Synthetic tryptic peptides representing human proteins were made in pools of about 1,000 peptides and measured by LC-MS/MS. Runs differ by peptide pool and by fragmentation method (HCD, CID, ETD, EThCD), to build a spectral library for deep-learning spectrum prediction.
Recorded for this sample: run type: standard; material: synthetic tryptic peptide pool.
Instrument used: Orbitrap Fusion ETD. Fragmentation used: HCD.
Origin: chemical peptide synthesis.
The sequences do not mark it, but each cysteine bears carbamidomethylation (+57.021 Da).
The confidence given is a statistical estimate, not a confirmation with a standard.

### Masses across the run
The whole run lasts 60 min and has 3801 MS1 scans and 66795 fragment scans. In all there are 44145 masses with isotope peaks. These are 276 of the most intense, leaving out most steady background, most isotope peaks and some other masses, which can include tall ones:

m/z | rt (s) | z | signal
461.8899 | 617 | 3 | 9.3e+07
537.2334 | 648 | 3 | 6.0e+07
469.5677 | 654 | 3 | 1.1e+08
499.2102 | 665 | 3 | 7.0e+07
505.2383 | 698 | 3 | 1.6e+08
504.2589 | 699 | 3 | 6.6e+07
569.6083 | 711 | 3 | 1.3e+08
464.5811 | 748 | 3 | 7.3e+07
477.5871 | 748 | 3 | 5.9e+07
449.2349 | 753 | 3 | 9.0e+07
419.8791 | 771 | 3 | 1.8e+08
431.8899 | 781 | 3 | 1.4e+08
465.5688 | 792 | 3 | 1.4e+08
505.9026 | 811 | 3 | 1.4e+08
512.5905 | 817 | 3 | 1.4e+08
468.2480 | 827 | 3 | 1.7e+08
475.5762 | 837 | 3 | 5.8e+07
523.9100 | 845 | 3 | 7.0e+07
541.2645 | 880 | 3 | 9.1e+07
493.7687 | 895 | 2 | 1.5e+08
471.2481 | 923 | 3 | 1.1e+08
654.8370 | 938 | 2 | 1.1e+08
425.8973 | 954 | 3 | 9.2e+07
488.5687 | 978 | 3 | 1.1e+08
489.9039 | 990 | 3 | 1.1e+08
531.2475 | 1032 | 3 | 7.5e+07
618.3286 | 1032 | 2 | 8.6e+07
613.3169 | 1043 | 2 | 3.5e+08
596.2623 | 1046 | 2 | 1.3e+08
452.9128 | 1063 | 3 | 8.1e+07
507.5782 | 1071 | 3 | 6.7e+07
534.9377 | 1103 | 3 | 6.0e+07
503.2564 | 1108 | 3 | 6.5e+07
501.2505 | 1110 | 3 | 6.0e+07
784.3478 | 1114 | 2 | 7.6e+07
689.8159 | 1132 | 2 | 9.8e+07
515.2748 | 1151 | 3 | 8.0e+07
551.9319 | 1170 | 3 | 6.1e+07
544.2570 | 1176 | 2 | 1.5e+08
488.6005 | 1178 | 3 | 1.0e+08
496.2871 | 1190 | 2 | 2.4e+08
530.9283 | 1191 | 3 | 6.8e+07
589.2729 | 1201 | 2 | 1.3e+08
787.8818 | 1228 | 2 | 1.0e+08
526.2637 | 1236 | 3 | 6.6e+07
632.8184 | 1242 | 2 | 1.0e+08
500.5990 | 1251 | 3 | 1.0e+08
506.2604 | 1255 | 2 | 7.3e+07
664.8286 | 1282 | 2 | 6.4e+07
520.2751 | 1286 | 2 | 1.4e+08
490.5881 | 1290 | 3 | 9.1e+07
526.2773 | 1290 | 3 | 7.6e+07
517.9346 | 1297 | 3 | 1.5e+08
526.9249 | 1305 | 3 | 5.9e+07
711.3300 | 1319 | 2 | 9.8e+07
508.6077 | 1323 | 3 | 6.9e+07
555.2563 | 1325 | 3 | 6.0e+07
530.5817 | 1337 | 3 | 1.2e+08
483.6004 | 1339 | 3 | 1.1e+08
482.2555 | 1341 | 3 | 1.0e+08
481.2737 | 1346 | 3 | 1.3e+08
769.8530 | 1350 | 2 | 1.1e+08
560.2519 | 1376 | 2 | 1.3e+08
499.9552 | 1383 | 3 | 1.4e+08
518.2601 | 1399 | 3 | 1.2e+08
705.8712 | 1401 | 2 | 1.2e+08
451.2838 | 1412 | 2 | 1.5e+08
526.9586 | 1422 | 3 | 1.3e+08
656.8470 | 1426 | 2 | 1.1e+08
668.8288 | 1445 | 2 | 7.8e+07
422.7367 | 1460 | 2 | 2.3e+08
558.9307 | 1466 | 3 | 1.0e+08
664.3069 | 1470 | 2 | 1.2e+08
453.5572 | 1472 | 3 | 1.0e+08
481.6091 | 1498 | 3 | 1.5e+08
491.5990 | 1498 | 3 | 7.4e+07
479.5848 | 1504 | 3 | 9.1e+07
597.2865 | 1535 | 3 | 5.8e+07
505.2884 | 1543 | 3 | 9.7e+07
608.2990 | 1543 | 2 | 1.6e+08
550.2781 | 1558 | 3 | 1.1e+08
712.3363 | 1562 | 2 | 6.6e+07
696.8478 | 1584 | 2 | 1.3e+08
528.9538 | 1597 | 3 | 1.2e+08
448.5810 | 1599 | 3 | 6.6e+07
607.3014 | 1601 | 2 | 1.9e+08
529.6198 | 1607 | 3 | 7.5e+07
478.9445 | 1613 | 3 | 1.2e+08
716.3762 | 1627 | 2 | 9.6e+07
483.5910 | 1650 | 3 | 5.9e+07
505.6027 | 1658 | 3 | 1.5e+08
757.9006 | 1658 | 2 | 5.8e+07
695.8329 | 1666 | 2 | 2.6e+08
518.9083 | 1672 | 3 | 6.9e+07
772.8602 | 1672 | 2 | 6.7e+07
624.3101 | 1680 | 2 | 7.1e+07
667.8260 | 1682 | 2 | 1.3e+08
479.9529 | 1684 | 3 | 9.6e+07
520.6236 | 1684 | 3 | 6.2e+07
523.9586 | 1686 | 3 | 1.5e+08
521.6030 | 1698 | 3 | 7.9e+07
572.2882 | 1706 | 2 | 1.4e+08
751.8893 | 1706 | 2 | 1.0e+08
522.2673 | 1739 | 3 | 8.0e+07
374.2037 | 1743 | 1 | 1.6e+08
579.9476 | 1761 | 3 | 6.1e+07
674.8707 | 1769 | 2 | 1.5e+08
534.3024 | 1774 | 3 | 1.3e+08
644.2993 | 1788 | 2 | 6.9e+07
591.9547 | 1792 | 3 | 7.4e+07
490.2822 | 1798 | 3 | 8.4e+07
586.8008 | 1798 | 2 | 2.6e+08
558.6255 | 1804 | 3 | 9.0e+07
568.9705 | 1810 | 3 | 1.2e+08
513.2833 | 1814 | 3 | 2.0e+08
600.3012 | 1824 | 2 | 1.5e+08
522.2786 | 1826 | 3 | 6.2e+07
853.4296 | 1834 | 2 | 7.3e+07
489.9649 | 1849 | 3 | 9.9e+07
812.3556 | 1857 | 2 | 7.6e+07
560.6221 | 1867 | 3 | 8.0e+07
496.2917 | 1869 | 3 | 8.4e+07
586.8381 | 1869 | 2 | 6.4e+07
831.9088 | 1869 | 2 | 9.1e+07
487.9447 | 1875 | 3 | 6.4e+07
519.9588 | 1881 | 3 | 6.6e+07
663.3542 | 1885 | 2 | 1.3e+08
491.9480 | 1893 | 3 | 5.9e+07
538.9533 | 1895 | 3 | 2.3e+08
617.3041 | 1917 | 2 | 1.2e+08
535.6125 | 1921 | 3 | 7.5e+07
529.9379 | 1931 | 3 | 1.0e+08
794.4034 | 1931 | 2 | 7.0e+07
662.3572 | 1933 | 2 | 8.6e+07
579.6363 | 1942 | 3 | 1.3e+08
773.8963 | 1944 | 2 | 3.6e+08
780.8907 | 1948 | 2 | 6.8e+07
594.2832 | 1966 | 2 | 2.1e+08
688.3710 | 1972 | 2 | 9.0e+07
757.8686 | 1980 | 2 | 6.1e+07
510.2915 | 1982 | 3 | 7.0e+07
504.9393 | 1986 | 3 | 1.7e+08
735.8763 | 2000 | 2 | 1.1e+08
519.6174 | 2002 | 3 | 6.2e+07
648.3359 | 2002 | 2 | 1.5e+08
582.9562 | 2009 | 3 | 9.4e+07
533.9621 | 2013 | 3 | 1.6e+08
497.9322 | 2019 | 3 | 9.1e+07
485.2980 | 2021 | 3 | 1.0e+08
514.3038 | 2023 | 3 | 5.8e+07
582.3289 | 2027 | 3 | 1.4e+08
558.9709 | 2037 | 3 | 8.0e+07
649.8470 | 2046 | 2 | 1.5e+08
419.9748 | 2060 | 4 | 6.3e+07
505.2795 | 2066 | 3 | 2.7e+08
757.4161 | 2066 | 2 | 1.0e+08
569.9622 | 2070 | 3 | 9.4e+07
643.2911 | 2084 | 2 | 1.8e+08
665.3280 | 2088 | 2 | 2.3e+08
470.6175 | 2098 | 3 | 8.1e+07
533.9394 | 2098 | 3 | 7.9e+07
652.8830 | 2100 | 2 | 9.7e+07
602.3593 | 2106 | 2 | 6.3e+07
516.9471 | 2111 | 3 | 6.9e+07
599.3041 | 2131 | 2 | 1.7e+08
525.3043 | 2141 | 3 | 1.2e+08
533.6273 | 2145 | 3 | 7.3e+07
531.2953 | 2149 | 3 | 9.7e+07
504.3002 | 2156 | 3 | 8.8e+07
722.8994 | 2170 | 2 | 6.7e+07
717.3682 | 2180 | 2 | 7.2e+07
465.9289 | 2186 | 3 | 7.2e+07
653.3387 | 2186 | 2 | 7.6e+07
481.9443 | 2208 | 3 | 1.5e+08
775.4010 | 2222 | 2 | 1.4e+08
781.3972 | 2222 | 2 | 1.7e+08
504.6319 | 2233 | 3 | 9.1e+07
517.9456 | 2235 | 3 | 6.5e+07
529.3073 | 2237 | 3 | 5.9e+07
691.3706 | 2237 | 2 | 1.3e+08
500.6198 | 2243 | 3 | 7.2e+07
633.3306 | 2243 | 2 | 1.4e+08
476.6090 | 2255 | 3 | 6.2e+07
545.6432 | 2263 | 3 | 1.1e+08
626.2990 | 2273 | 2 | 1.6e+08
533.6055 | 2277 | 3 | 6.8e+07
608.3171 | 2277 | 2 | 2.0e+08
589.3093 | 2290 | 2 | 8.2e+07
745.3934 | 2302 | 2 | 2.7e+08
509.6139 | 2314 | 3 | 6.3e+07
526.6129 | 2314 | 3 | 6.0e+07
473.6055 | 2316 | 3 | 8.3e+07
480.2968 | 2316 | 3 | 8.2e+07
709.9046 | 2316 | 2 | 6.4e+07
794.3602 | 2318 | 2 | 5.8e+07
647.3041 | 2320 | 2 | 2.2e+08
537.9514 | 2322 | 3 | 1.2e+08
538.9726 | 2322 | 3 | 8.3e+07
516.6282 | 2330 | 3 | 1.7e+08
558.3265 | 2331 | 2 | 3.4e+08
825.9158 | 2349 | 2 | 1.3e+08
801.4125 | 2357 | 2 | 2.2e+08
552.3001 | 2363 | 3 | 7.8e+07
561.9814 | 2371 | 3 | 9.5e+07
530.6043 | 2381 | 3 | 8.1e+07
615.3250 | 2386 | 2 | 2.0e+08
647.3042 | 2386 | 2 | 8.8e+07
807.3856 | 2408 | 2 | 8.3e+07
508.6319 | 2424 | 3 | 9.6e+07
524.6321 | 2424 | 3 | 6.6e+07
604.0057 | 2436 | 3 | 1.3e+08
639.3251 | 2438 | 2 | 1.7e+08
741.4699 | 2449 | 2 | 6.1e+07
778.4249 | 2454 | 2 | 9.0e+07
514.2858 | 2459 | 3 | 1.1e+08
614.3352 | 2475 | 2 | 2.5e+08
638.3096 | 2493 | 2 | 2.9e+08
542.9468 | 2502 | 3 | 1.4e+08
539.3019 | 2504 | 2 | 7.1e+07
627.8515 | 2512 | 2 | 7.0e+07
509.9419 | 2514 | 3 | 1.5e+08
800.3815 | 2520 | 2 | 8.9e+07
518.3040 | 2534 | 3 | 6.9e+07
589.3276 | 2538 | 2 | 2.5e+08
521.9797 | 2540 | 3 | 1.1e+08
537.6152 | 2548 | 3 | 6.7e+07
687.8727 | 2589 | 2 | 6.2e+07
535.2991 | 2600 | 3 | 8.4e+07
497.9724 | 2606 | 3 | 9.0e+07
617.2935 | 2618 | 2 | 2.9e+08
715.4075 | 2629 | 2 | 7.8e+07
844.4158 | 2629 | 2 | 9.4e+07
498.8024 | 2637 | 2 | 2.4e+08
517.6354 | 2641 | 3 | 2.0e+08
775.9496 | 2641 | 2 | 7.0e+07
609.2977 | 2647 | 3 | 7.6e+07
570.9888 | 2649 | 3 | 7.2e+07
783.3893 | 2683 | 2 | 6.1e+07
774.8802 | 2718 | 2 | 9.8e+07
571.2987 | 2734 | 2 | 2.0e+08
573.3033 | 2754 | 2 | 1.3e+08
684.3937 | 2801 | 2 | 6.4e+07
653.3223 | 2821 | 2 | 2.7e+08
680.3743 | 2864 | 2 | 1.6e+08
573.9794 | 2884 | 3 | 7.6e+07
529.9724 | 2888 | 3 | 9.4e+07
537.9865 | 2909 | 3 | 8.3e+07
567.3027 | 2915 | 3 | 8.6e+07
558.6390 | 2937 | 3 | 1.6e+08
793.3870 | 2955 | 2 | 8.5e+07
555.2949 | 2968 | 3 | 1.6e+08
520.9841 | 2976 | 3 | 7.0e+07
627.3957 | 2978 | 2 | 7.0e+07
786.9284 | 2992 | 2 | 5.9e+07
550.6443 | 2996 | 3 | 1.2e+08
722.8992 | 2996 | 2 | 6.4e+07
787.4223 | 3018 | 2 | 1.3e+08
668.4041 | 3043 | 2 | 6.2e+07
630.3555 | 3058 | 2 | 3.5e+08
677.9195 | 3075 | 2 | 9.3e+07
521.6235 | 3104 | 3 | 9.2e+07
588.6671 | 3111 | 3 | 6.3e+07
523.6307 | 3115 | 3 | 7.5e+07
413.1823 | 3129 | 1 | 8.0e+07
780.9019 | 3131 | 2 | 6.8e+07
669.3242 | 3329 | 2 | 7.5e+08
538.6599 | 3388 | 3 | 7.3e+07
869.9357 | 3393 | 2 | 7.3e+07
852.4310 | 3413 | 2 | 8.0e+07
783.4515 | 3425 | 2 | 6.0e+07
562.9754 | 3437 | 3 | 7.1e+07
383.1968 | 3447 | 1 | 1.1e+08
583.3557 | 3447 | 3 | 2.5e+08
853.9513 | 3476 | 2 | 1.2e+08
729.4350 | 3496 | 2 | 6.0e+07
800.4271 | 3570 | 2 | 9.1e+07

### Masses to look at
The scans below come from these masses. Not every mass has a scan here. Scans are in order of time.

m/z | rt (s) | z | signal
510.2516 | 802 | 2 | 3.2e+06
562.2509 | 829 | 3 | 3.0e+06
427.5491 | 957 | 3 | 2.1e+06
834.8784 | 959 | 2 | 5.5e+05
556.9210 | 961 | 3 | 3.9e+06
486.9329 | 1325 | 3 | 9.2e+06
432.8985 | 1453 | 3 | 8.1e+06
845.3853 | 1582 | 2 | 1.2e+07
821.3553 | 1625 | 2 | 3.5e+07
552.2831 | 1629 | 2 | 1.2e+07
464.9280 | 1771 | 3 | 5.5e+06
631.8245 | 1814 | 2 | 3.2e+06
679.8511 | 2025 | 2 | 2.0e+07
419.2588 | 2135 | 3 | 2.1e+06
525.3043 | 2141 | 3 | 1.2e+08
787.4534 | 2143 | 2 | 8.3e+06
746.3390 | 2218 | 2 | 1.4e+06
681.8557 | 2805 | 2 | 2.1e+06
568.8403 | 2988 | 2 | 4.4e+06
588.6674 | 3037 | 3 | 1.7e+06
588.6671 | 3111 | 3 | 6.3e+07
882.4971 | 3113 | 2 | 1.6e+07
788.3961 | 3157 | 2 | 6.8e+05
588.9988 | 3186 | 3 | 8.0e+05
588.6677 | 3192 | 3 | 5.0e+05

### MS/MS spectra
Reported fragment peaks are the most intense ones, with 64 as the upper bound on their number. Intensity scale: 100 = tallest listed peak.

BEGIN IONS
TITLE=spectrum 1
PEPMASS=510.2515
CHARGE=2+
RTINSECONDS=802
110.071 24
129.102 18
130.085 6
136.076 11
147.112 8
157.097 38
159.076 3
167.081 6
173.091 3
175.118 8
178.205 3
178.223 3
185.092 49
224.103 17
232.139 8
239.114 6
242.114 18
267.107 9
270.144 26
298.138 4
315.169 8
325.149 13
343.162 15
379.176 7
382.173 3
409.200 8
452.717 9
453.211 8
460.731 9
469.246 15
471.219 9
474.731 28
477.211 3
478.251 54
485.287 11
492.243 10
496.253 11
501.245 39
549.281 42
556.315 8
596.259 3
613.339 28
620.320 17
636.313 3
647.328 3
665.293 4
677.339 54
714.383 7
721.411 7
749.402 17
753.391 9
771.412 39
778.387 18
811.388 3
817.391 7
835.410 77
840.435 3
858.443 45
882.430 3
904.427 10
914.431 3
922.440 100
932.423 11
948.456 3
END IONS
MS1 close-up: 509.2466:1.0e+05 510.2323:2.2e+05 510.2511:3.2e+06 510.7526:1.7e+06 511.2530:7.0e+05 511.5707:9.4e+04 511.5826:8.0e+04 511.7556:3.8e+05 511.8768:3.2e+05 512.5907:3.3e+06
Ranked matches:
1. PSGTGAGIM(ox)GR | 99%
Assigned peaks: a2 = 157.10, GT internal = 159.08, b2-H2O = 167.08, y1 = 175.12, b2 = 185.09, b3-H2O = 224.10, y2 = 232.14, b3 = 242.11, a4 = 315.17, b4-H2O = 325.15, b4 = 343.16, y3 = 379.18, b5-H2O = 382.17, y9-H2O++ = 409.20, y10-H2O++ = 452.72, b6-H2O = 453.21, b6 = 471.22, precursor-CH4SO++ = 478.25, y5-CH4SO = 485.29, precursor-H2O++ = 501.25, y5 = 549.28, y6-CH4SO = 556.32, y7-CH4SO = 613.34, y6 = 620.32, y7 = 677.34, y8-CH4SO = 714.38, y9-CH4SO = 771.41, y8 = 778.39, y9-H2O = 817.39, y9 = 835.41, y10-CH4SO = 858.44, y10-H2O = 904.43, y10 = 922.44

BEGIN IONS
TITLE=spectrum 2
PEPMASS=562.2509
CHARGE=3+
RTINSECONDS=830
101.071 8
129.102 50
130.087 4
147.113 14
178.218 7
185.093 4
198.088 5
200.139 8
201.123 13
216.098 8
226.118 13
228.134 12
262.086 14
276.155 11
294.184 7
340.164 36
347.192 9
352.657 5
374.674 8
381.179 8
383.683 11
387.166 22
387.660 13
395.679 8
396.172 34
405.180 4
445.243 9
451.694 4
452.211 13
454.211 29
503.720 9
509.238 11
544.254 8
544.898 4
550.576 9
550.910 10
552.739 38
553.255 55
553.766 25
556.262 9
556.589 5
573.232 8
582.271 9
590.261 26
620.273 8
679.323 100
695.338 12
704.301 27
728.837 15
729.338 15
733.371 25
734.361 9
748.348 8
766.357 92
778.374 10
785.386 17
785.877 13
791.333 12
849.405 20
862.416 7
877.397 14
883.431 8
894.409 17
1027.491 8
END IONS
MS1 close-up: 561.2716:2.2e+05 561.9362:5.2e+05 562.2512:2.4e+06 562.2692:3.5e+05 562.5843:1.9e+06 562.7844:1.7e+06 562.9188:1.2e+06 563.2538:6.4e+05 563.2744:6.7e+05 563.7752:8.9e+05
Ranked matches:
1. KM(ox)EGQNSQSPQCFK | 99%
Assigned peaks: Imm-Q = 101.07, y1-H2O = 129.10, y1-NH3 = 130.09, y1 = 147.11, SP internal = 185.09, SQ-H2O internal = 198.09, SQ internal = 216.10, PQ internal = 226.12, y2 = 294.18, y5++ = 340.16, b6++ = 352.66, y6-H2O++ = 374.67, y6++ = 383.68, b3-H2O = 387.17, b7-NH3++ = 387.66, b7++ = 396.17, b3 = 405.18, b8-NH3++ = 451.69, y3 = 454.21, b9++ = 503.72, b5-NH3 = 573.23, y4 = 582.27, b5 = 590.26, y5 = 679.32, b6 = 704.30, y6-H2O = 748.35, y6 = 766.36, b7 = 791.33, y7-NH3 = 877.40, y7 = 894.41

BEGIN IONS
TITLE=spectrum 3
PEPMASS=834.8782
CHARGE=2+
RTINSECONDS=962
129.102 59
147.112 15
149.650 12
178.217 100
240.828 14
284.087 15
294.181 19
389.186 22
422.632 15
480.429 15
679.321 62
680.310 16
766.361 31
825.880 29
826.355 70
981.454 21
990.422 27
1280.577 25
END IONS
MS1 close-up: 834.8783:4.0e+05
Compared with scan 2, this peptide measures about 15.99 Da lighter. Shared peaks include that scan's y1, y2, y5 and y6. Shifted by that mass: that scan's b3 to 389.19.
Ranked matches:
1. KMEGQNSQSPQCFK | 90%
Assigned peaks: y1-H2O = 129.10, y1 = 147.11, y2 = 294.18, b3 = 389.19, y5 = 679.32, y6 = 766.36, precursor-H2O++ = 825.88, precursor-NH3++ = 826.36, y8 = 981.45, b9 = 990.42, y11 = 1280.58

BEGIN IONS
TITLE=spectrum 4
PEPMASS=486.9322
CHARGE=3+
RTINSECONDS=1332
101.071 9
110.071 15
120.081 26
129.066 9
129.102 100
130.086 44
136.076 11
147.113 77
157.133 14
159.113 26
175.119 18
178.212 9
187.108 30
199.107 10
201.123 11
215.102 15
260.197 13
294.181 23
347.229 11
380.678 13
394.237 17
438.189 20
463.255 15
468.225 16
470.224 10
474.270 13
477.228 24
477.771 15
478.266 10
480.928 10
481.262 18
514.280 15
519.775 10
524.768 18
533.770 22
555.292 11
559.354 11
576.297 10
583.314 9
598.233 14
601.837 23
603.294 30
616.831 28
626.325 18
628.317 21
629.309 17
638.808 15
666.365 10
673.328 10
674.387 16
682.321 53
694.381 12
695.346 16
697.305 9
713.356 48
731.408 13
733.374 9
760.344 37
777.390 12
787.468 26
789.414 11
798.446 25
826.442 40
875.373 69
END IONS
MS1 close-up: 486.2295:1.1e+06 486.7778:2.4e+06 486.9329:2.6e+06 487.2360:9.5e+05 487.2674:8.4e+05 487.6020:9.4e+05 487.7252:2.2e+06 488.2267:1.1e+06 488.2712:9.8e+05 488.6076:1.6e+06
Ranked matches:
1. AGQHRGSATSLVFK | 99%
Assigned peaks: a2 = 101.07, Imm-H = 110.07, Imm-F = 120.08, b2 = 129.07, y1-H2O = 129.10, y1-NH3 = 130.09, y1 = 147.11, y2 = 294.18, y13+++ = 463.26, b10-H2O++ = 468.23, b10++ = 477.23, precursor-H2O+++ = 480.93, precursor-NH3+++ = 481.26, b11-H2O++ = 524.77, b11++ = 533.77, b12++ = 583.31, y11++ = 601.84, y13++ = 694.38

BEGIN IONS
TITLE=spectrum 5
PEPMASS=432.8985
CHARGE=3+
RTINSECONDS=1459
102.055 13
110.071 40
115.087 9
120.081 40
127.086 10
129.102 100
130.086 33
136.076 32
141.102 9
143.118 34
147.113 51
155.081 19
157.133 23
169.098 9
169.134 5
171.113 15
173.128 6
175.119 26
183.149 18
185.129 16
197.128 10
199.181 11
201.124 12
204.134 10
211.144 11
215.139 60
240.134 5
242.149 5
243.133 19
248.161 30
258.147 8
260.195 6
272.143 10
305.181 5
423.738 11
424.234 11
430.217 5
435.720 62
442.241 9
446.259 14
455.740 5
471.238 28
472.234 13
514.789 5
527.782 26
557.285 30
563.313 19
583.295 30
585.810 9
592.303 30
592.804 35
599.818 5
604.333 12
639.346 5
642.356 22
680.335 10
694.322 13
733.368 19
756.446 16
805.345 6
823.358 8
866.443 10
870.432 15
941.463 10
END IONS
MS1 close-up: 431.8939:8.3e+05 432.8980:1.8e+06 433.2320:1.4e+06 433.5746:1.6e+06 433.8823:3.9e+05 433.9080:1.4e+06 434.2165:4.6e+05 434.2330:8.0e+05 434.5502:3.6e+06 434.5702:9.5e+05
Ranked matches:
1. EQGKTQPPSAPR selected as M+1 | 60%
2. IENIYAEGFIK | 5%
The fragments do not clearly separate these candidates.
Assigned peaks (top candidate): a1 = 102.06, y1 = 175.12, b8 = 866.44

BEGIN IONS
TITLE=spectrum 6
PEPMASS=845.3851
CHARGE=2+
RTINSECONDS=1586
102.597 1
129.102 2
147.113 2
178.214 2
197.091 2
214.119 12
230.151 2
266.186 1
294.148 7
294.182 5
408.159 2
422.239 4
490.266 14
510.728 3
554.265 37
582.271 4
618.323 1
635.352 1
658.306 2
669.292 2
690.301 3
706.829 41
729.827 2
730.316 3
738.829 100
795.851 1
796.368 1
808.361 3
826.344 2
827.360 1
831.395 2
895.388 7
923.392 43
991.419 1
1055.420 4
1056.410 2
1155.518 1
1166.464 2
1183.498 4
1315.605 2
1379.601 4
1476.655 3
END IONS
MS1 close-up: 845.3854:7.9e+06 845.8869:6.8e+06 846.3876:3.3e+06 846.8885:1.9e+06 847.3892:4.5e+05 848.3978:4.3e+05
Ranked matches:
1. VNPPVQCPEDPYM(ox)K | 99%
Assigned peaks: y1-H2O = 129.10, y1 = 147.11, b2-NH3 = 197.09, b2 = 214.12, y2-CH4SO = 230.15, y2 = 294.15, PPV internal = 294.18, PYM(ox) internal = 408.16, PPVQ internal = 422.24, b5-NH3 = 490.27, y4 = 554.27, PPVQC internal = 582.27, b6-NH3 = 618.32, b6 = 635.35, y11-CH4SO++ = 658.31, y5 = 669.29, y11++ = 690.30, y12-CH4SO++ = 706.83, y12-H2O++ = 729.83, y12-NH3++ = 730.32, y12++ = 738.83, y13++ = 795.85, y7-CH4SO = 831.40, y7 = 895.39, y8-CH4SO = 991.42, y8 = 1055.42, y8 isotope = 1056.41, y11-CH4SO = 1315.61, y11 = 1379.60, y12 = 1476.66

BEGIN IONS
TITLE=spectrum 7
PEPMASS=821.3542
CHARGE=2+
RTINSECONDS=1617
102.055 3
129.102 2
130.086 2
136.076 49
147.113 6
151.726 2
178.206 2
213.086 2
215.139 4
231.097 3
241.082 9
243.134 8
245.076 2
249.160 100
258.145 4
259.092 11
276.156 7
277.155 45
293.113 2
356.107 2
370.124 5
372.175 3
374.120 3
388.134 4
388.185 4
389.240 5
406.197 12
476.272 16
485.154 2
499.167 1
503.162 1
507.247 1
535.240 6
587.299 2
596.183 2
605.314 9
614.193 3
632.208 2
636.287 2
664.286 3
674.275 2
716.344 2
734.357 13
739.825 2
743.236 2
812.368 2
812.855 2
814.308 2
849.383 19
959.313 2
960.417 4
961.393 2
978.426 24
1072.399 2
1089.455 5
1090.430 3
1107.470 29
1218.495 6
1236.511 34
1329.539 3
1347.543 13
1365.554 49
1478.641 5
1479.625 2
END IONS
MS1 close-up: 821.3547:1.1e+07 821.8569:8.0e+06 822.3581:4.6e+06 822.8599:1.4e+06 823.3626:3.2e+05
Ranked matches:
1. YLEEEEDEESLEK | 99%
Assigned peaks: Imm-E = 102.06, y1-H2O = 129.10, y1-NH3 = 130.09, Imm-Y = 136.08, y1 = 147.11, LE-CO internal = 215.14, EE-CO internal = 231.10, EE-H2O internal = 241.08, LE internal = 243.13, ED internal = 245.08, a2 = 249.16, y2-H2O = 258.15, EE internal = 259.09, y2 = 276.16, b2 = 277.16, EED-H2O internal = 356.11, EEE-H2O internal = 370.12, LEE internal = 372.18, EED internal = 374.12, EEE internal = 388.13, b3-H2O = 388.19, y3 = 389.24, b3 = 406.20, y4 = 476.27, EEED internal = 503.16, a4 = 507.25, b4 = 535.24, y5-H2O = 587.30, y5 = 605.31, a5 = 636.29, b5 = 664.29, y11-H2O++ = 674.28, y6-H2O = 716.34, y6 = 734.36, y12++ = 739.83, y7 = 849.38, y8-H2O = 960.42, y8-NH3 = 961.39, y8 = 978.43, y9-H2O = 1089.46, y9 = 1107.47, y10-H2O = 1218.50, y10 = 1236.51, y11-H2O = 1347.54, y11 = 1365.55, y12 = 1478.64, y12 isotope = 1479.63

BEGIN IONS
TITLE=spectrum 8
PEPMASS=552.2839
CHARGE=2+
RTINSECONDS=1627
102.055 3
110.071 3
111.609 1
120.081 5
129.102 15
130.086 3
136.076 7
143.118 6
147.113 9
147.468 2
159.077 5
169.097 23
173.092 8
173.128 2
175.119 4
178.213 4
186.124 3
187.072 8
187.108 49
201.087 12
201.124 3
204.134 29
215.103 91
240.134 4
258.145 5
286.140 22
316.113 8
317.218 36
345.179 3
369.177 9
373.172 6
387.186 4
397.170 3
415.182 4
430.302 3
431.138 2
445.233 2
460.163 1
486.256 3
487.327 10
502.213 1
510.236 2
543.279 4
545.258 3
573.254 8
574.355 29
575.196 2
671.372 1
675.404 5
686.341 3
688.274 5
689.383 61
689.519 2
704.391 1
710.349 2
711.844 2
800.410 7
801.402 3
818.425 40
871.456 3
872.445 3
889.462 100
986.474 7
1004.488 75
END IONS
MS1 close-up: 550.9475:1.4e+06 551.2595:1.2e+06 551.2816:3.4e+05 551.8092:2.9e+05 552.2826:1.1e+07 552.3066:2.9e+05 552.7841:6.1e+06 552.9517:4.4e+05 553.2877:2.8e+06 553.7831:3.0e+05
Ranked matches:
1. VDAEDSGILGK | 99%
Assigned peaks: Imm-E = 102.06, y1-H2O = 129.10, y1-NH3 = 130.09, y1 = 147.11, DA-CO internal = 159.08, AE-CO internal = 173.09, y2-H2O = 186.12, DA internal = 187.07, a2 = 187.11, AE internal = 201.09, y2 = 204.13, b2 = 215.10, a3 = 258.15, b3 = 286.14, DAE internal = 316.11, y3 = 317.22, DSGI internal = 373.17, a4 = 387.19, b4-H2O = 397.17, b4 = 415.18, y4 = 430.30, DAED internal = 431.14, y9++ = 445.23, y5 = 487.33, precursor-H2O++ = 543.28, y6 = 574.36, y7-H2O = 671.37, y7 = 689.38, y8-H2O = 800.41, y8-NH3 = 801.40, y8 = 818.43, y9-H2O = 871.46, y9-H2O isotope = 872.45, y9 = 889.46, y10-H2O = 986.47, y10 = 1004.49

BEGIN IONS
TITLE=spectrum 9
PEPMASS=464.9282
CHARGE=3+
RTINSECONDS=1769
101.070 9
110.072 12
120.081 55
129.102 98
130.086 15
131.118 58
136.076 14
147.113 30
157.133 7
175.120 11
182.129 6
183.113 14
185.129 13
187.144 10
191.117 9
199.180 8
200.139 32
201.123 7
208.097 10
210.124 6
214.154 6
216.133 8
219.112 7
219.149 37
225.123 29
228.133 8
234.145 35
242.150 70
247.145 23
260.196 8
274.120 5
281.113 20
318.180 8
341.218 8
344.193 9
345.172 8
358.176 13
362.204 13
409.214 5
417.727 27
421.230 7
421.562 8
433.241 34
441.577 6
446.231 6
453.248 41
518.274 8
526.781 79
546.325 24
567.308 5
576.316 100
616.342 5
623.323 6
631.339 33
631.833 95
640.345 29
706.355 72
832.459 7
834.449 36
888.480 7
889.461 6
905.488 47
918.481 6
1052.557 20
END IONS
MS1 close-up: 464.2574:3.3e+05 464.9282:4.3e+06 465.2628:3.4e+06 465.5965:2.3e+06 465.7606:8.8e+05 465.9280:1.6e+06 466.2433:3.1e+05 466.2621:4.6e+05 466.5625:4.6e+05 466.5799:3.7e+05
Ranked matches:
1. LQVFAKCLAQSK | 99%
Assigned peaks: Imm-Q = 101.07, Imm-F = 120.08, y1-H2O = 129.10, y1-NH3 = 130.09, y1 = 147.11, LA-CO internal = 157.13, LA internal = 185.13, FA-CO internal = 191.12, AK internal = 200.14, a2 = 214.15, y2-H2O = 216.13, FA internal = 219.11, VF-CO internal = 219.15, b2-NH3 = 225.12, QV internal = 228.13, y2 = 234.15, b2 = 242.15, VF internal = 247.15, CL internal = 274.12, VFA internal = 318.18, b3 = 341.22, y3-H2O = 344.19, y3 = 362.20, y7-NH3++ = 409.21, y7++ = 417.73, y4 = 433.24, y8++ = 453.25, y9++ = 526.78, y5 = 546.33, y10-H2O++ = 567.31, y10++ = 576.32, y11-H2O++ = 631.34, y11-NH3++ = 631.83, y11++ = 640.35, y6 = 706.36, y7 = 834.45, y8 = 905.49, y9 = 1052.56

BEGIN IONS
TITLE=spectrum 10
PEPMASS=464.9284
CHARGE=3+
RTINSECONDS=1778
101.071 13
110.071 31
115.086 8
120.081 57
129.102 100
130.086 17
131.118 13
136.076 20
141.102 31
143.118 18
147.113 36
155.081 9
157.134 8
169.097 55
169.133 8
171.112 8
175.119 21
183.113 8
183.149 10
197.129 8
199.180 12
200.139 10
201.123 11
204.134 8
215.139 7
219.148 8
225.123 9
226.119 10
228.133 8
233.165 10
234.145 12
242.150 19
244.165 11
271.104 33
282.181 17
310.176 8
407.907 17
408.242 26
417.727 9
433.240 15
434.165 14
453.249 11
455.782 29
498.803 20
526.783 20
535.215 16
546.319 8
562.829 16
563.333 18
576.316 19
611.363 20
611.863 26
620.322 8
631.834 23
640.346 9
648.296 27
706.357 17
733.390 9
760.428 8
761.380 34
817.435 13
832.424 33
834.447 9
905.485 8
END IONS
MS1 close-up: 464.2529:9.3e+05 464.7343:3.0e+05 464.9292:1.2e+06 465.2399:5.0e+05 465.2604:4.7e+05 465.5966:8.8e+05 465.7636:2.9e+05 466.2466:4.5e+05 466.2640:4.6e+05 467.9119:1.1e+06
The same precursor as scan 9 and at about the same time. Shared peaks include scan 9's y6, y7, y7++, y8, y8++, y9++, y10++ and y11++.
Ranked matches:
1. LQVFAKCLAQSK | 99%
Assigned peaks: Imm-Q = 101.07, Imm-F = 120.08, y1-H2O = 129.10, y1-NH3 = 130.09, y1 = 147.11, b2-NH3 = 225.12, y2 = 234.15, b2 = 242.15, y7++ = 417.73, y4 = 433.24, y8++ = 453.25, y9++ = 526.78, y5 = 546.32, y10++ = 576.32, y11-NH3++ = 631.83, y11++ = 640.35, y6 = 706.36, y7-NH3 = 817.44, y7 = 834.45, y8 = 905.49

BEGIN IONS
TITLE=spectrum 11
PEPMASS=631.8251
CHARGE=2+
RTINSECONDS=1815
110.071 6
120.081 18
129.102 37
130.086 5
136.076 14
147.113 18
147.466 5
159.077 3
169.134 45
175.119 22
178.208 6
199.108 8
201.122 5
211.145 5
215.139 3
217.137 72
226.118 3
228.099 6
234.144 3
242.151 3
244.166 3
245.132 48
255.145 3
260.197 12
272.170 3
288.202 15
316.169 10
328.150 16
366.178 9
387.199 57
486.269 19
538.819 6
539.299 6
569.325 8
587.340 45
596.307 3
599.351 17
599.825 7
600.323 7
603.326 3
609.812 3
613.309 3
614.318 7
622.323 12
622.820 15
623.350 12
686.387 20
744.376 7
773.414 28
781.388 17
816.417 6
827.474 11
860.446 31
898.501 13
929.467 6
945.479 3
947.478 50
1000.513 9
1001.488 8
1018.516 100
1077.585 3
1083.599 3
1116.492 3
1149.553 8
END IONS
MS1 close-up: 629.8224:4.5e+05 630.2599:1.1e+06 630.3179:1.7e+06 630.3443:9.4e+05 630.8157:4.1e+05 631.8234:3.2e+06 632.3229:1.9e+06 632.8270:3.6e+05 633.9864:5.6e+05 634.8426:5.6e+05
Ranked matches:
1. LMASSSSLVPDR | 99%
Assigned peaks: AS internal = 159.08, y1 = 175.12, SL internal = 201.12, a2 = 217.14, b2 = 245.13, b3 = 316.17, y3 = 387.20, y4 = 486.27, y5 = 599.35, precursor-H2O++ = 622.82, y6 = 686.39, y7 = 773.41, y8 = 860.45, y9-H2O = 929.47, y9 = 947.48, y10-H2O = 1000.51, y10-NH3 = 1001.49, y10 = 1018.52, y11 = 1149.55

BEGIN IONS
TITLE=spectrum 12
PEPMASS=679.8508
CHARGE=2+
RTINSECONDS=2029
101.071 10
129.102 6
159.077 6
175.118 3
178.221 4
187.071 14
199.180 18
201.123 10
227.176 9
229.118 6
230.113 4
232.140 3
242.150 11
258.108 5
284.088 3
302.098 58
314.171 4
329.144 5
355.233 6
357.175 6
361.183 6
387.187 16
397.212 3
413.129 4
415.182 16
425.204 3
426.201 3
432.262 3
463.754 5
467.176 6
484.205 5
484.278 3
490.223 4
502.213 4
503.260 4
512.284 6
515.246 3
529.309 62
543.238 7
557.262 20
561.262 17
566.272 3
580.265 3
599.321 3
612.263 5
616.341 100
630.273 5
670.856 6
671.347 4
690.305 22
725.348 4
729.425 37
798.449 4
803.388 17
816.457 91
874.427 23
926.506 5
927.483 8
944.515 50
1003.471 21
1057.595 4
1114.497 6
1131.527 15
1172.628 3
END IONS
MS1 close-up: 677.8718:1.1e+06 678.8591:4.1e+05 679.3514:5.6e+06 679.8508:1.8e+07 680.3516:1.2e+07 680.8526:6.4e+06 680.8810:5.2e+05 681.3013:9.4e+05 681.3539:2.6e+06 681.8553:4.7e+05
Ranked matches:
1. GEDLQSISPGSRL | 99%
Assigned peaks: Imm-Q = 101.07, a2 = 159.08, b2 = 187.07, SI internal = 201.12, DL internal = 229.12, LQ internal = 242.15, b3-H2O = 284.09, b3 = 302.10, SPGS internal = 329.14, DLQ internal = 357.18, a4 = 387.19, b4 = 415.18, y9-H2O++ = 463.75, y5-NH3 = 512.28, a5 = 515.25, y5 = 529.31, b5 = 543.24, y6-NH3 = 599.32, b6-H2O = 612.26, y6 = 616.34, b6 = 630.27, b7-H2O = 725.35, y7 = 729.43, y8-H2O = 798.45, y8 = 816.46, y9-H2O = 926.51, y9-NH3 = 927.48, y9 = 944.52, y10 = 1057.60, y11 = 1172.63

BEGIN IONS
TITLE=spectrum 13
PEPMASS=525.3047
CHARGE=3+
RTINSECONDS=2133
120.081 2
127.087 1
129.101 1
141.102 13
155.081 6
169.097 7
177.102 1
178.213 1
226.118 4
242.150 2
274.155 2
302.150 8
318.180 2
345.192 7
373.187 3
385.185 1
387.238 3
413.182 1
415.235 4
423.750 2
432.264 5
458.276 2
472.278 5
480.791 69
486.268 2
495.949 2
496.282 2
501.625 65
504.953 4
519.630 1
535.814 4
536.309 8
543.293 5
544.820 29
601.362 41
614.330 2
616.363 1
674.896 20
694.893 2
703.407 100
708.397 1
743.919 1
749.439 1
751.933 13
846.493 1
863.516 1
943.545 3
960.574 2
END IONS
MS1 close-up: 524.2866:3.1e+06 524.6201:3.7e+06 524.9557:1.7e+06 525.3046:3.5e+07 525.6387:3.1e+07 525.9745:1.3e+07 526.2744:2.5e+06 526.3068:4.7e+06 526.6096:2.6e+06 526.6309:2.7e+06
Ranked matches:
1. APGFLQPPPLRQPR | 99%
Assigned peaks: Imm-F = 120.08, PG-CO internal = 127.09, a2 = 141.10, PG internal = 155.08, b2 = 169.10, b3 = 226.12, LQ internal = 242.15, PGF internal = 302.15, GFL internal = 318.18, a4 = 345.19, b4 = 373.19, PGFL internal = 415.24, y7-NH3++ = 423.75, y7++ = 432.26, a5 = 458.28, y8-NH3++ = 472.28, y8++ = 480.79, b5 = 486.27, y13+++ = 501.63, precursor-NH3+++ = 519.63, y9-NH3++ = 536.31, PGFLQ internal = 543.29, y9++ = 544.82, y10++ = 601.36, b6 = 614.33, y11++ = 674.90, y12-NH3++ = 694.89, y12++ = 703.41, y6-NH3 = 749.44, y13++ = 751.93, y7-NH3 = 846.49, y7 = 863.52, y8-NH3 = 943.55, y8 = 960.57

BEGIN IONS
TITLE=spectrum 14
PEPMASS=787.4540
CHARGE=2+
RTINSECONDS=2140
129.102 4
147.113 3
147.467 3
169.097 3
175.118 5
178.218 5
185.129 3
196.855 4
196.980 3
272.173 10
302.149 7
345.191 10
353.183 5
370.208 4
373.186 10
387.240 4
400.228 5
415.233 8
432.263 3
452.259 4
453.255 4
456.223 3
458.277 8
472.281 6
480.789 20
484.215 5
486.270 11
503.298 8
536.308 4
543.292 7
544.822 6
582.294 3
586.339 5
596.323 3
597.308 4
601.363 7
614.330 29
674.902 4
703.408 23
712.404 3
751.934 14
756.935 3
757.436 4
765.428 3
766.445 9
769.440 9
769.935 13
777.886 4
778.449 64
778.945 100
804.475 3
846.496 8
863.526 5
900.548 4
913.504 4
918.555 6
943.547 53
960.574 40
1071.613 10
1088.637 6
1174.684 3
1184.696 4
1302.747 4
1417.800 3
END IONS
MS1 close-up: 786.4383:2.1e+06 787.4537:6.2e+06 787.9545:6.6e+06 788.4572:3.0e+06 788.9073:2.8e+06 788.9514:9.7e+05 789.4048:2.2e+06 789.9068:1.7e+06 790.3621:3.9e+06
Same neutral mass as scan 13, in a different charge state and at about the same time. The peaks in common include scan 13's y7++, y8, y8++, y9++, y10++, y11++, y12++ and y13++.
Ranked matches:
1. APGFLQPPPLRQPR | 99%
Assigned peaks: b2 = 169.10, y1 = 175.12, y2 = 272.17, PGF internal = 302.15, a4 = 345.19, b4 = 373.19, y3 = 400.23, PGFL internal = 415.23, y7++ = 432.26, a5 = 458.28, y8-NH3++ = 472.28, y8++ = 480.79, b5 = 486.27, y9-NH3++ = 536.31, PGFLQ internal = 543.29, y9++ = 544.82, a6 = 586.34, b6-H2O = 596.32, b6-NH3 = 597.31, y10++ = 601.36, b6 = 614.33, y11++ = 674.90, y12++ = 703.41, y13++ = 751.93, precursor-H2O++ = 778.45, precursor-NH3++ = 778.95, y7-NH3 = 846.50, y7 = 863.53, y8-NH3 = 943.55, y8 = 960.57, y9-NH3 = 1071.61, y9 = 1088.64, b11 = 1174.68, y10-NH3 = 1184.70, b12 = 1302.75

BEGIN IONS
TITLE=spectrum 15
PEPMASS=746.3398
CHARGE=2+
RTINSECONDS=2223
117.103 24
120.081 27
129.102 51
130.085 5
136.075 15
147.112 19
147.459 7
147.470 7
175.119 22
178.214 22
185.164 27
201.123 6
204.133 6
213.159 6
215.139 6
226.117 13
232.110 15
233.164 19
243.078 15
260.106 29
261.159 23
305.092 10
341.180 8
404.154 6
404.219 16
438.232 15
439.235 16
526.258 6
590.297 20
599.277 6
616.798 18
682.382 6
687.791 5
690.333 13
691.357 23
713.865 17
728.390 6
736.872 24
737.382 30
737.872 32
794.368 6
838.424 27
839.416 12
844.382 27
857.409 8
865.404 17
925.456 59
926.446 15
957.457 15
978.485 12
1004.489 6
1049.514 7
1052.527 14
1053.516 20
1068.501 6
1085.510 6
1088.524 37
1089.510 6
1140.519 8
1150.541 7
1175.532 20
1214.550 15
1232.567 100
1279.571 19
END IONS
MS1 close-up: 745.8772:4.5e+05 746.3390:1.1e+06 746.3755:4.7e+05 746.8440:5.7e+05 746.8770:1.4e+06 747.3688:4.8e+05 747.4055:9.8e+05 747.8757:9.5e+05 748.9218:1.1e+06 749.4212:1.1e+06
Ranked matches:
1. VCGSYSFTWSAAR | 99%
Assigned peaks: Imm-F = 120.08, Imm-Y = 136.08, y1 = 175.12, a2 = 232.11, b2 = 260.11, CGS internal = 305.09, b4 = 404.15, y4 = 404.22, y5 = 590.30, y11++ = 616.80, y12-H2O++ = 687.79, y6 = 691.36, y7 = 838.42, y7 isotope = 839.42, y8 = 925.46, y8 isotope = 926.45, y9 = 1088.52, y9 isotope = 1089.51, y10 = 1175.53, y11-H2O = 1214.55, y11 = 1232.57

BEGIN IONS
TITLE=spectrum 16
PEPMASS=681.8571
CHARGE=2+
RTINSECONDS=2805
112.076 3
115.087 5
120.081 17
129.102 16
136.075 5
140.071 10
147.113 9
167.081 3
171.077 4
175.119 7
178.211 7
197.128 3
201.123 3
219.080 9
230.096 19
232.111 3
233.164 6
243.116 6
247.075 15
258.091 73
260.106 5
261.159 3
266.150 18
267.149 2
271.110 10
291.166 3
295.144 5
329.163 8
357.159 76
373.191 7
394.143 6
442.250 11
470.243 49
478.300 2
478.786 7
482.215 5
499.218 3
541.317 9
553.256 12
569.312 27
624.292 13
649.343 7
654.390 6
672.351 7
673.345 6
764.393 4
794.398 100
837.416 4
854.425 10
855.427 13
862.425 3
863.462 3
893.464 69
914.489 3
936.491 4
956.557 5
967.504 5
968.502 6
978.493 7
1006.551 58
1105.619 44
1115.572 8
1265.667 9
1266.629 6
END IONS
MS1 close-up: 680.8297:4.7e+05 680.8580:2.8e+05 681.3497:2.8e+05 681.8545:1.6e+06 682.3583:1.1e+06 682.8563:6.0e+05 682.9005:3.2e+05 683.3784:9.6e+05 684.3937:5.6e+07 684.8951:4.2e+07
Ranked matches:
1. PCVLVLGAAFCR | 99%
Assigned peaks: Imm-F = 120.08, y1 = 175.12, a2 = 230.10, CV-CO internal = 232.11, b2 = 258.09, CV internal = 260.11, a3 = 329.16, b3 = 357.16, CVL internal = 373.19, a4 = 442.25, b4 = 470.24, y3 = 482.22, a5 = 541.32, y4 = 553.26, b5 = 569.31, y5 = 624.29, precursor-NH3++ = 673.35, y7 = 794.40, y8 = 893.46, y9 = 1006.55, y10 = 1105.62

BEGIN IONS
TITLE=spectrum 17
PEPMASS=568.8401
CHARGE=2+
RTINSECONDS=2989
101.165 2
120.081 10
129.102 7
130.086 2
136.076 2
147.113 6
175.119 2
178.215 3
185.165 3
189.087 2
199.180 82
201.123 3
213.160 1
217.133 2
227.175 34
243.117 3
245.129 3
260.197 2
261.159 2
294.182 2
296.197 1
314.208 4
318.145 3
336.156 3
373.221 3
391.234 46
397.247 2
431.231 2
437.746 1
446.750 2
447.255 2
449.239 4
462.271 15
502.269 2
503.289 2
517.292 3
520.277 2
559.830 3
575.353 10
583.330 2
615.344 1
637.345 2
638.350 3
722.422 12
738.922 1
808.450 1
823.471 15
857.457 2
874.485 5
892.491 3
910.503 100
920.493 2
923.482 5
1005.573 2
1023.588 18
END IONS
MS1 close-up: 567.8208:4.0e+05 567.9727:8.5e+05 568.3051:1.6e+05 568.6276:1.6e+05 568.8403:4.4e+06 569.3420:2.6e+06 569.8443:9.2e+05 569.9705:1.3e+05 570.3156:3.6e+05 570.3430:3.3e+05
Ranked matches:
1. ILSTFLAPFK | 99%
Assigned peaks: Imm-F = 120.08, y1-H2O = 129.10, y1-NH3 = 130.09, y1 = 147.11, ST internal = 189.09, a2 = 199.18, LS internal = 201.12, PF-CO internal = 217.13, b2 = 227.18, PF internal = 245.13, FL internal = 261.16, y2 = 294.18, b3-H2O = 296.20, b3 = 314.21, STF-H2O internal = 318.15, STF internal = 336.16, y3-H2O = 373.22, y3 = 391.23, b4-H2O = 397.25, y8-H2O++ = 446.75, y8-H2O++ isotope = 447.26, LSTF internal = 449.24, y4 = 462.27, y9-H2O++ = 503.29, precursor-H2O++ = 559.83, y5 = 575.35, y6 = 722.42, y7 = 823.47, y8-H2O = 892.49, y8 = 910.50, y9-H2O = 1005.57, y9 = 1023.59

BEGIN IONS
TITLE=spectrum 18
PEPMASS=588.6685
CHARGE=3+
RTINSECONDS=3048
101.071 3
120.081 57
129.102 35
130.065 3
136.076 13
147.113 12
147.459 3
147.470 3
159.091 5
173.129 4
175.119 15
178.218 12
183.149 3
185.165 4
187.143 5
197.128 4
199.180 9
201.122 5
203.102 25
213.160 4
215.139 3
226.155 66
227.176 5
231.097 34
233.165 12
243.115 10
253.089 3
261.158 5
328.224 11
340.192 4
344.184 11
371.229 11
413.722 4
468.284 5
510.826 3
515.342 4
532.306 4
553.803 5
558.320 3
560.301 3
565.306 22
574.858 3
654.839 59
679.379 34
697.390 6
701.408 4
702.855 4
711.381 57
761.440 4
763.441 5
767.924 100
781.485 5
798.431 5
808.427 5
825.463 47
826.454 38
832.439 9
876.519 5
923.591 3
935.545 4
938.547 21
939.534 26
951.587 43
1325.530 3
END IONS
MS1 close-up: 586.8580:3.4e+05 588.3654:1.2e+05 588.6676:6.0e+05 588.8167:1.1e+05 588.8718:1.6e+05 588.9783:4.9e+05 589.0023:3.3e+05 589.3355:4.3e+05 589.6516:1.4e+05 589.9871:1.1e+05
Ranked matches:
1. KEIPPNFLLFNLYR | 99%
Assigned peaks: Imm-F = 120.08, Imm-Y = 136.08, y1 = 175.12, b6++ = 340.19, b3 = 371.23, b7++ = 413.72, b4 = 468.28, y4 = 565.31, b6 = 679.38, y11++ = 697.39, b7-H2O = 808.43, y6 = 825.46, b7 = 826.45, y7 = 938.55, b8 = 939.53

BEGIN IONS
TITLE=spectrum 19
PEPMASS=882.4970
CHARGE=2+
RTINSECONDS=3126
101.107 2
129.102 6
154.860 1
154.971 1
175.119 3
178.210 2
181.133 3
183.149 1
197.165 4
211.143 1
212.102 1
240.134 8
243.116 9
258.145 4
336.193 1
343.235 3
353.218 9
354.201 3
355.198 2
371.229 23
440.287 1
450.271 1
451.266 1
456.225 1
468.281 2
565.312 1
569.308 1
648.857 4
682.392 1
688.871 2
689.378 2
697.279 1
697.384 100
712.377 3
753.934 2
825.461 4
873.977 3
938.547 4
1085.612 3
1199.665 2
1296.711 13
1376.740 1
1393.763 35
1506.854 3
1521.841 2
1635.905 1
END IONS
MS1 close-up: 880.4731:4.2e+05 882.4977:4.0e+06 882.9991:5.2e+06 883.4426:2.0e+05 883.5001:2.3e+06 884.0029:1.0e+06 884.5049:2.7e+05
Same neutral mass as scan 18, at another charge. The peaks in common include that scan's b3, b4, y1, y4, y6, y7 and y11++.
Ranked matches:
1. KEIPPNFLLFNLYR | 99%
Assigned peaks: a1 = 101.11, y1 = 175.12, IP-CO internal = 183.15, IP internal = 211.14, PN internal = 212.10, b2-H2O = 240.13, b2 = 258.15, a3 = 343.24, b3-H2O = 353.22, b3-NH3 = 354.20, b3 = 371.23, a4 = 440.29, b4-H2O = 450.27, y3 = 451.27, PPNF internal = 456.23, b4 = 468.28, y4 = 565.31, PPNFL internal = 569.31, y10++ = 648.86, PPNFLL internal = 682.39, y11-NH3++ = 688.87, y11-NH3++ isotope = 689.38, y11++ = 697.38, y5 = 712.38, y12++ = 753.93, y6 = 825.46, precursor-NH3++ = 873.98, y7 = 938.55, y8 = 1085.61, y10 = 1296.71, y11-NH3 = 1376.74, y11 = 1393.76, y12 = 1506.85

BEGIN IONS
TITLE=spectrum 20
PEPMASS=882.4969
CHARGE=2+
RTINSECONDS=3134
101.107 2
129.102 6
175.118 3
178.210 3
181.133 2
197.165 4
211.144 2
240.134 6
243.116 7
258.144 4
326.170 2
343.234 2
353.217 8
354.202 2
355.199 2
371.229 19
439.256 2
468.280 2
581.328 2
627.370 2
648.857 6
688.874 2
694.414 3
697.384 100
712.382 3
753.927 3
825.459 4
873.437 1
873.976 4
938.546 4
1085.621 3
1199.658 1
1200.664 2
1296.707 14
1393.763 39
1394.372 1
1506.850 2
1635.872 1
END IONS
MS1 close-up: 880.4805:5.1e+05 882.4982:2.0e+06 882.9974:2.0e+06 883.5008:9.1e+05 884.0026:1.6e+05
The same precursor as scan 19 and at about the same time. Shared peaks include scan 19's y7, y8, y10, y10++, y11, y11++, y12 and y12++.
Ranked matches:
1. KEIPPNFLLFNLYR | 99%
Assigned peaks: a1 = 101.11, y1 = 175.12, IP internal = 211.14, b2-H2O = 240.13, b2 = 258.14, a3 = 343.23, b3-H2O = 353.22, b3-NH3 = 354.20, b3 = 371.23, b4 = 468.28, y10++ = 648.86, y11-NH3++ = 688.87, y11++ = 697.38, y5 = 712.38, y12++ = 753.93, y6 = 825.46, precursor-NH3++ = 873.98, y7 = 938.55, y8 = 1085.62, y10 = 1296.71, y11 = 1393.76, y12 = 1506.85, y13 = 1635.87

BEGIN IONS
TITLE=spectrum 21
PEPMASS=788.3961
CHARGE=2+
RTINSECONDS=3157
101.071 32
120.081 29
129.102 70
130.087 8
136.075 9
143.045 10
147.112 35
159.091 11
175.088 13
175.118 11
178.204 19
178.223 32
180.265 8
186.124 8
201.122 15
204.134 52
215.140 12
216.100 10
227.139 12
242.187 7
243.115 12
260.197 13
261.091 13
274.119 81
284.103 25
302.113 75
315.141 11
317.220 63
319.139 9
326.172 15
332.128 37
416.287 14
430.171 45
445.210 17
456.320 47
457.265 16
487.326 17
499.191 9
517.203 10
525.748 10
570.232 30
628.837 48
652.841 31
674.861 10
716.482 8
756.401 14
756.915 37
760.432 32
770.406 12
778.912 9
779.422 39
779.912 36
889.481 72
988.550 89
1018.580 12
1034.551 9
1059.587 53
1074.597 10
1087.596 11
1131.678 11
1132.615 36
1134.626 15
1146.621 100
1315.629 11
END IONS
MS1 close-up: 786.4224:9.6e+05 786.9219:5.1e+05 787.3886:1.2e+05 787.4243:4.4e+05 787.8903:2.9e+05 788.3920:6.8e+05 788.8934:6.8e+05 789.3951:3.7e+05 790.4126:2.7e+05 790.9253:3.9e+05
Ranked matches:
1. DWQSAVECIAVLGK | 99%
Assigned peaks: Imm-Q = 101.07, y1-H2O = 129.10, y1-NH3 = 130.09, y1 = 147.11, Imm-W = 159.09, y2-H2O = 186.12, y2 = 204.13, QS internal = 216.10, a2 = 274.12, b2-H2O = 284.10, b2 = 302.11, WQ internal = 315.14, y3 = 317.22, y4 = 416.29, b3 = 430.17, y5 = 487.33, b4-H2O = 499.19, b4 = 517.20, b5-H2O = 570.23, y12-H2O++ = 628.84, y7 = 760.43, y8 = 889.48, y9 = 988.55, y10 = 1059.59, y11 = 1146.62

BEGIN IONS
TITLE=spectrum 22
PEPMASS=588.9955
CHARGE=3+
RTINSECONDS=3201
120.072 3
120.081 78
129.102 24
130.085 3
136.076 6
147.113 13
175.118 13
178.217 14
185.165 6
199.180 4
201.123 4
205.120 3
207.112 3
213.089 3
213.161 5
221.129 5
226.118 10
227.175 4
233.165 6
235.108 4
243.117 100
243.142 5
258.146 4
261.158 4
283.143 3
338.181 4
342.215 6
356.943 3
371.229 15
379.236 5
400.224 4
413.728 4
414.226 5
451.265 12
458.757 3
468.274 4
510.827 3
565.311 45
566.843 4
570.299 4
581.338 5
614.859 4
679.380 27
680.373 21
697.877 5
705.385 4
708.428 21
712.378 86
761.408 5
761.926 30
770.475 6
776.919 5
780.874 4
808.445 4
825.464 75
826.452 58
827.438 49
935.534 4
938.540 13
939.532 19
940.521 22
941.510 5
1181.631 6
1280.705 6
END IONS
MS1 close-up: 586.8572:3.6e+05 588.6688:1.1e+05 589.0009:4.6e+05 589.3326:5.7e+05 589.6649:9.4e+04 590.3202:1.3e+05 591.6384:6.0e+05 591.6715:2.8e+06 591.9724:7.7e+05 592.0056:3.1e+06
Relative to scan 18, this peptide measures about 0.98 Da heavier. The peaks in common include that scan's b3, b4, y1, y4, y6 and y7. Shifted by that mass, divided by the ion's charge: that scan's b6 to 680.37, b7 to 827.44, b8 to 940.52, y11++ to 697.88.
Ranked matches:
1. KEIPPN(deam)FLLFNLYR | 75%
Assigned peaks: Imm-F = 120.08, Imm-Y = 136.08, y1 = 175.12, LL-CO internal = 199.18, PN(deam) internal = 213.09, LL internal = 227.18, FL-CO internal = 233.17, b2 = 258.15, FL internal = 261.16, y2 = 338.18, b3 = 371.23, b7++ = 414.23, y3 = 451.27, b4 = 468.27, y4 = 565.31, PPN(deam)FL internal = 570.30, b6 = 680.37, y11++ = 697.88, b12-H2O++ = 705.39, y5 = 712.38, y6-NH3 = 808.45, y6 = 825.46, b7 = 827.44, y7 = 938.54, b8 = 940.52, b8 isotope = 941.51

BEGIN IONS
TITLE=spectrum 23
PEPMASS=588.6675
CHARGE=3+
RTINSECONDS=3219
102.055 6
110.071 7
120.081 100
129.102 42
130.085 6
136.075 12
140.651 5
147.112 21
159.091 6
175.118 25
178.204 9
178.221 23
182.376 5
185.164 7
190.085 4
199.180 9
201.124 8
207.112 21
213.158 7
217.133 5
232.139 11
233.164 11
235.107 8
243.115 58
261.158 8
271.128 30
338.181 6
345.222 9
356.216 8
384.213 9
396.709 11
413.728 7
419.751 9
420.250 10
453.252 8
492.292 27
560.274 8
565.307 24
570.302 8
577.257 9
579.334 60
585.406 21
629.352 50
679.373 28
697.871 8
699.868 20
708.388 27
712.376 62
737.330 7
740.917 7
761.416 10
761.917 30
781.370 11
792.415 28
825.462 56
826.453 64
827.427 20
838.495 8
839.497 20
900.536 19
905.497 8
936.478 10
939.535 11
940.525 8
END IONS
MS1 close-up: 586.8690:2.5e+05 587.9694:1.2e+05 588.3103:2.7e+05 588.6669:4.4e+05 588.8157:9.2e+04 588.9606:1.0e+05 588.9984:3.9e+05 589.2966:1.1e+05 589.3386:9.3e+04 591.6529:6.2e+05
The same neutral mass as scan 19, in a different charge state, but 2 min later. The peaks in common include scan 19's y1, y4, y5 and y6.
Ranked matches:
1. KEIPPNFLLFNLYR | 99%
Assigned peaks: Imm-E = 102.06, Imm-F = 120.08, Imm-Y = 136.08, y1 = 175.12, y2 = 338.18, b7++ = 413.73, y4 = 565.31, b6 = 679.37, y5 = 712.38, y6 = 825.46, b7 = 826.45, b8 = 939.54, b8 isotope = 940.53

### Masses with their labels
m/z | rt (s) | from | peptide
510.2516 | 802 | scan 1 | PSGTGAGIM(ox)GR
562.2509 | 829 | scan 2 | KM(ox)EGQNSQSPQCFK
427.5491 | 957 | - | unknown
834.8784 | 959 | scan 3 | KMEGQNSQSPQCFK
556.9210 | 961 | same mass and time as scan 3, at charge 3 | KMEGQNSQSPQCFK
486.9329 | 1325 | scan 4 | AGQHRGSATSLVFK
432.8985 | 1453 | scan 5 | EQGKTQPPSAPR selected as M+1 (uncertain)
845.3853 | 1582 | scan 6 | VNPPVQCPEDPYM(ox)K
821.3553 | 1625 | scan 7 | YLEEEEDEESLEK
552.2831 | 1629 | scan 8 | VDAEDSGILGK
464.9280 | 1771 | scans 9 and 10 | LQVFAKCLAQSK
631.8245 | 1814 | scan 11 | LMASSSSLVPDR
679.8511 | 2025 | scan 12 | GEDLQSISPGSRL
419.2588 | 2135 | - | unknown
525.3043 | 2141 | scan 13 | APGFLQPPPLRQPR
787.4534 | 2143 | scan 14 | APGFLQPPPLRQPR
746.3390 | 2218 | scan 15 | VCGSYSFTWSAAR
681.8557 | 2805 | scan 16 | PCVLVLGAAFCR
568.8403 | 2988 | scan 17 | ILSTFLAPFK
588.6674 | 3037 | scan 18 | KEIPPNFLLFNLYR
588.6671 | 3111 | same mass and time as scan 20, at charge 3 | KEIPPNFLLFNLYR
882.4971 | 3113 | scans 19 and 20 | KEIPPNFLLFNLYR
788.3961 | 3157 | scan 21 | DWQSAVECIAVLGK
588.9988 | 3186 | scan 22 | KEIPPN(deam)FLLFNLYR (uncertain)
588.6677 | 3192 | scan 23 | KEIPPNFLLFNLYR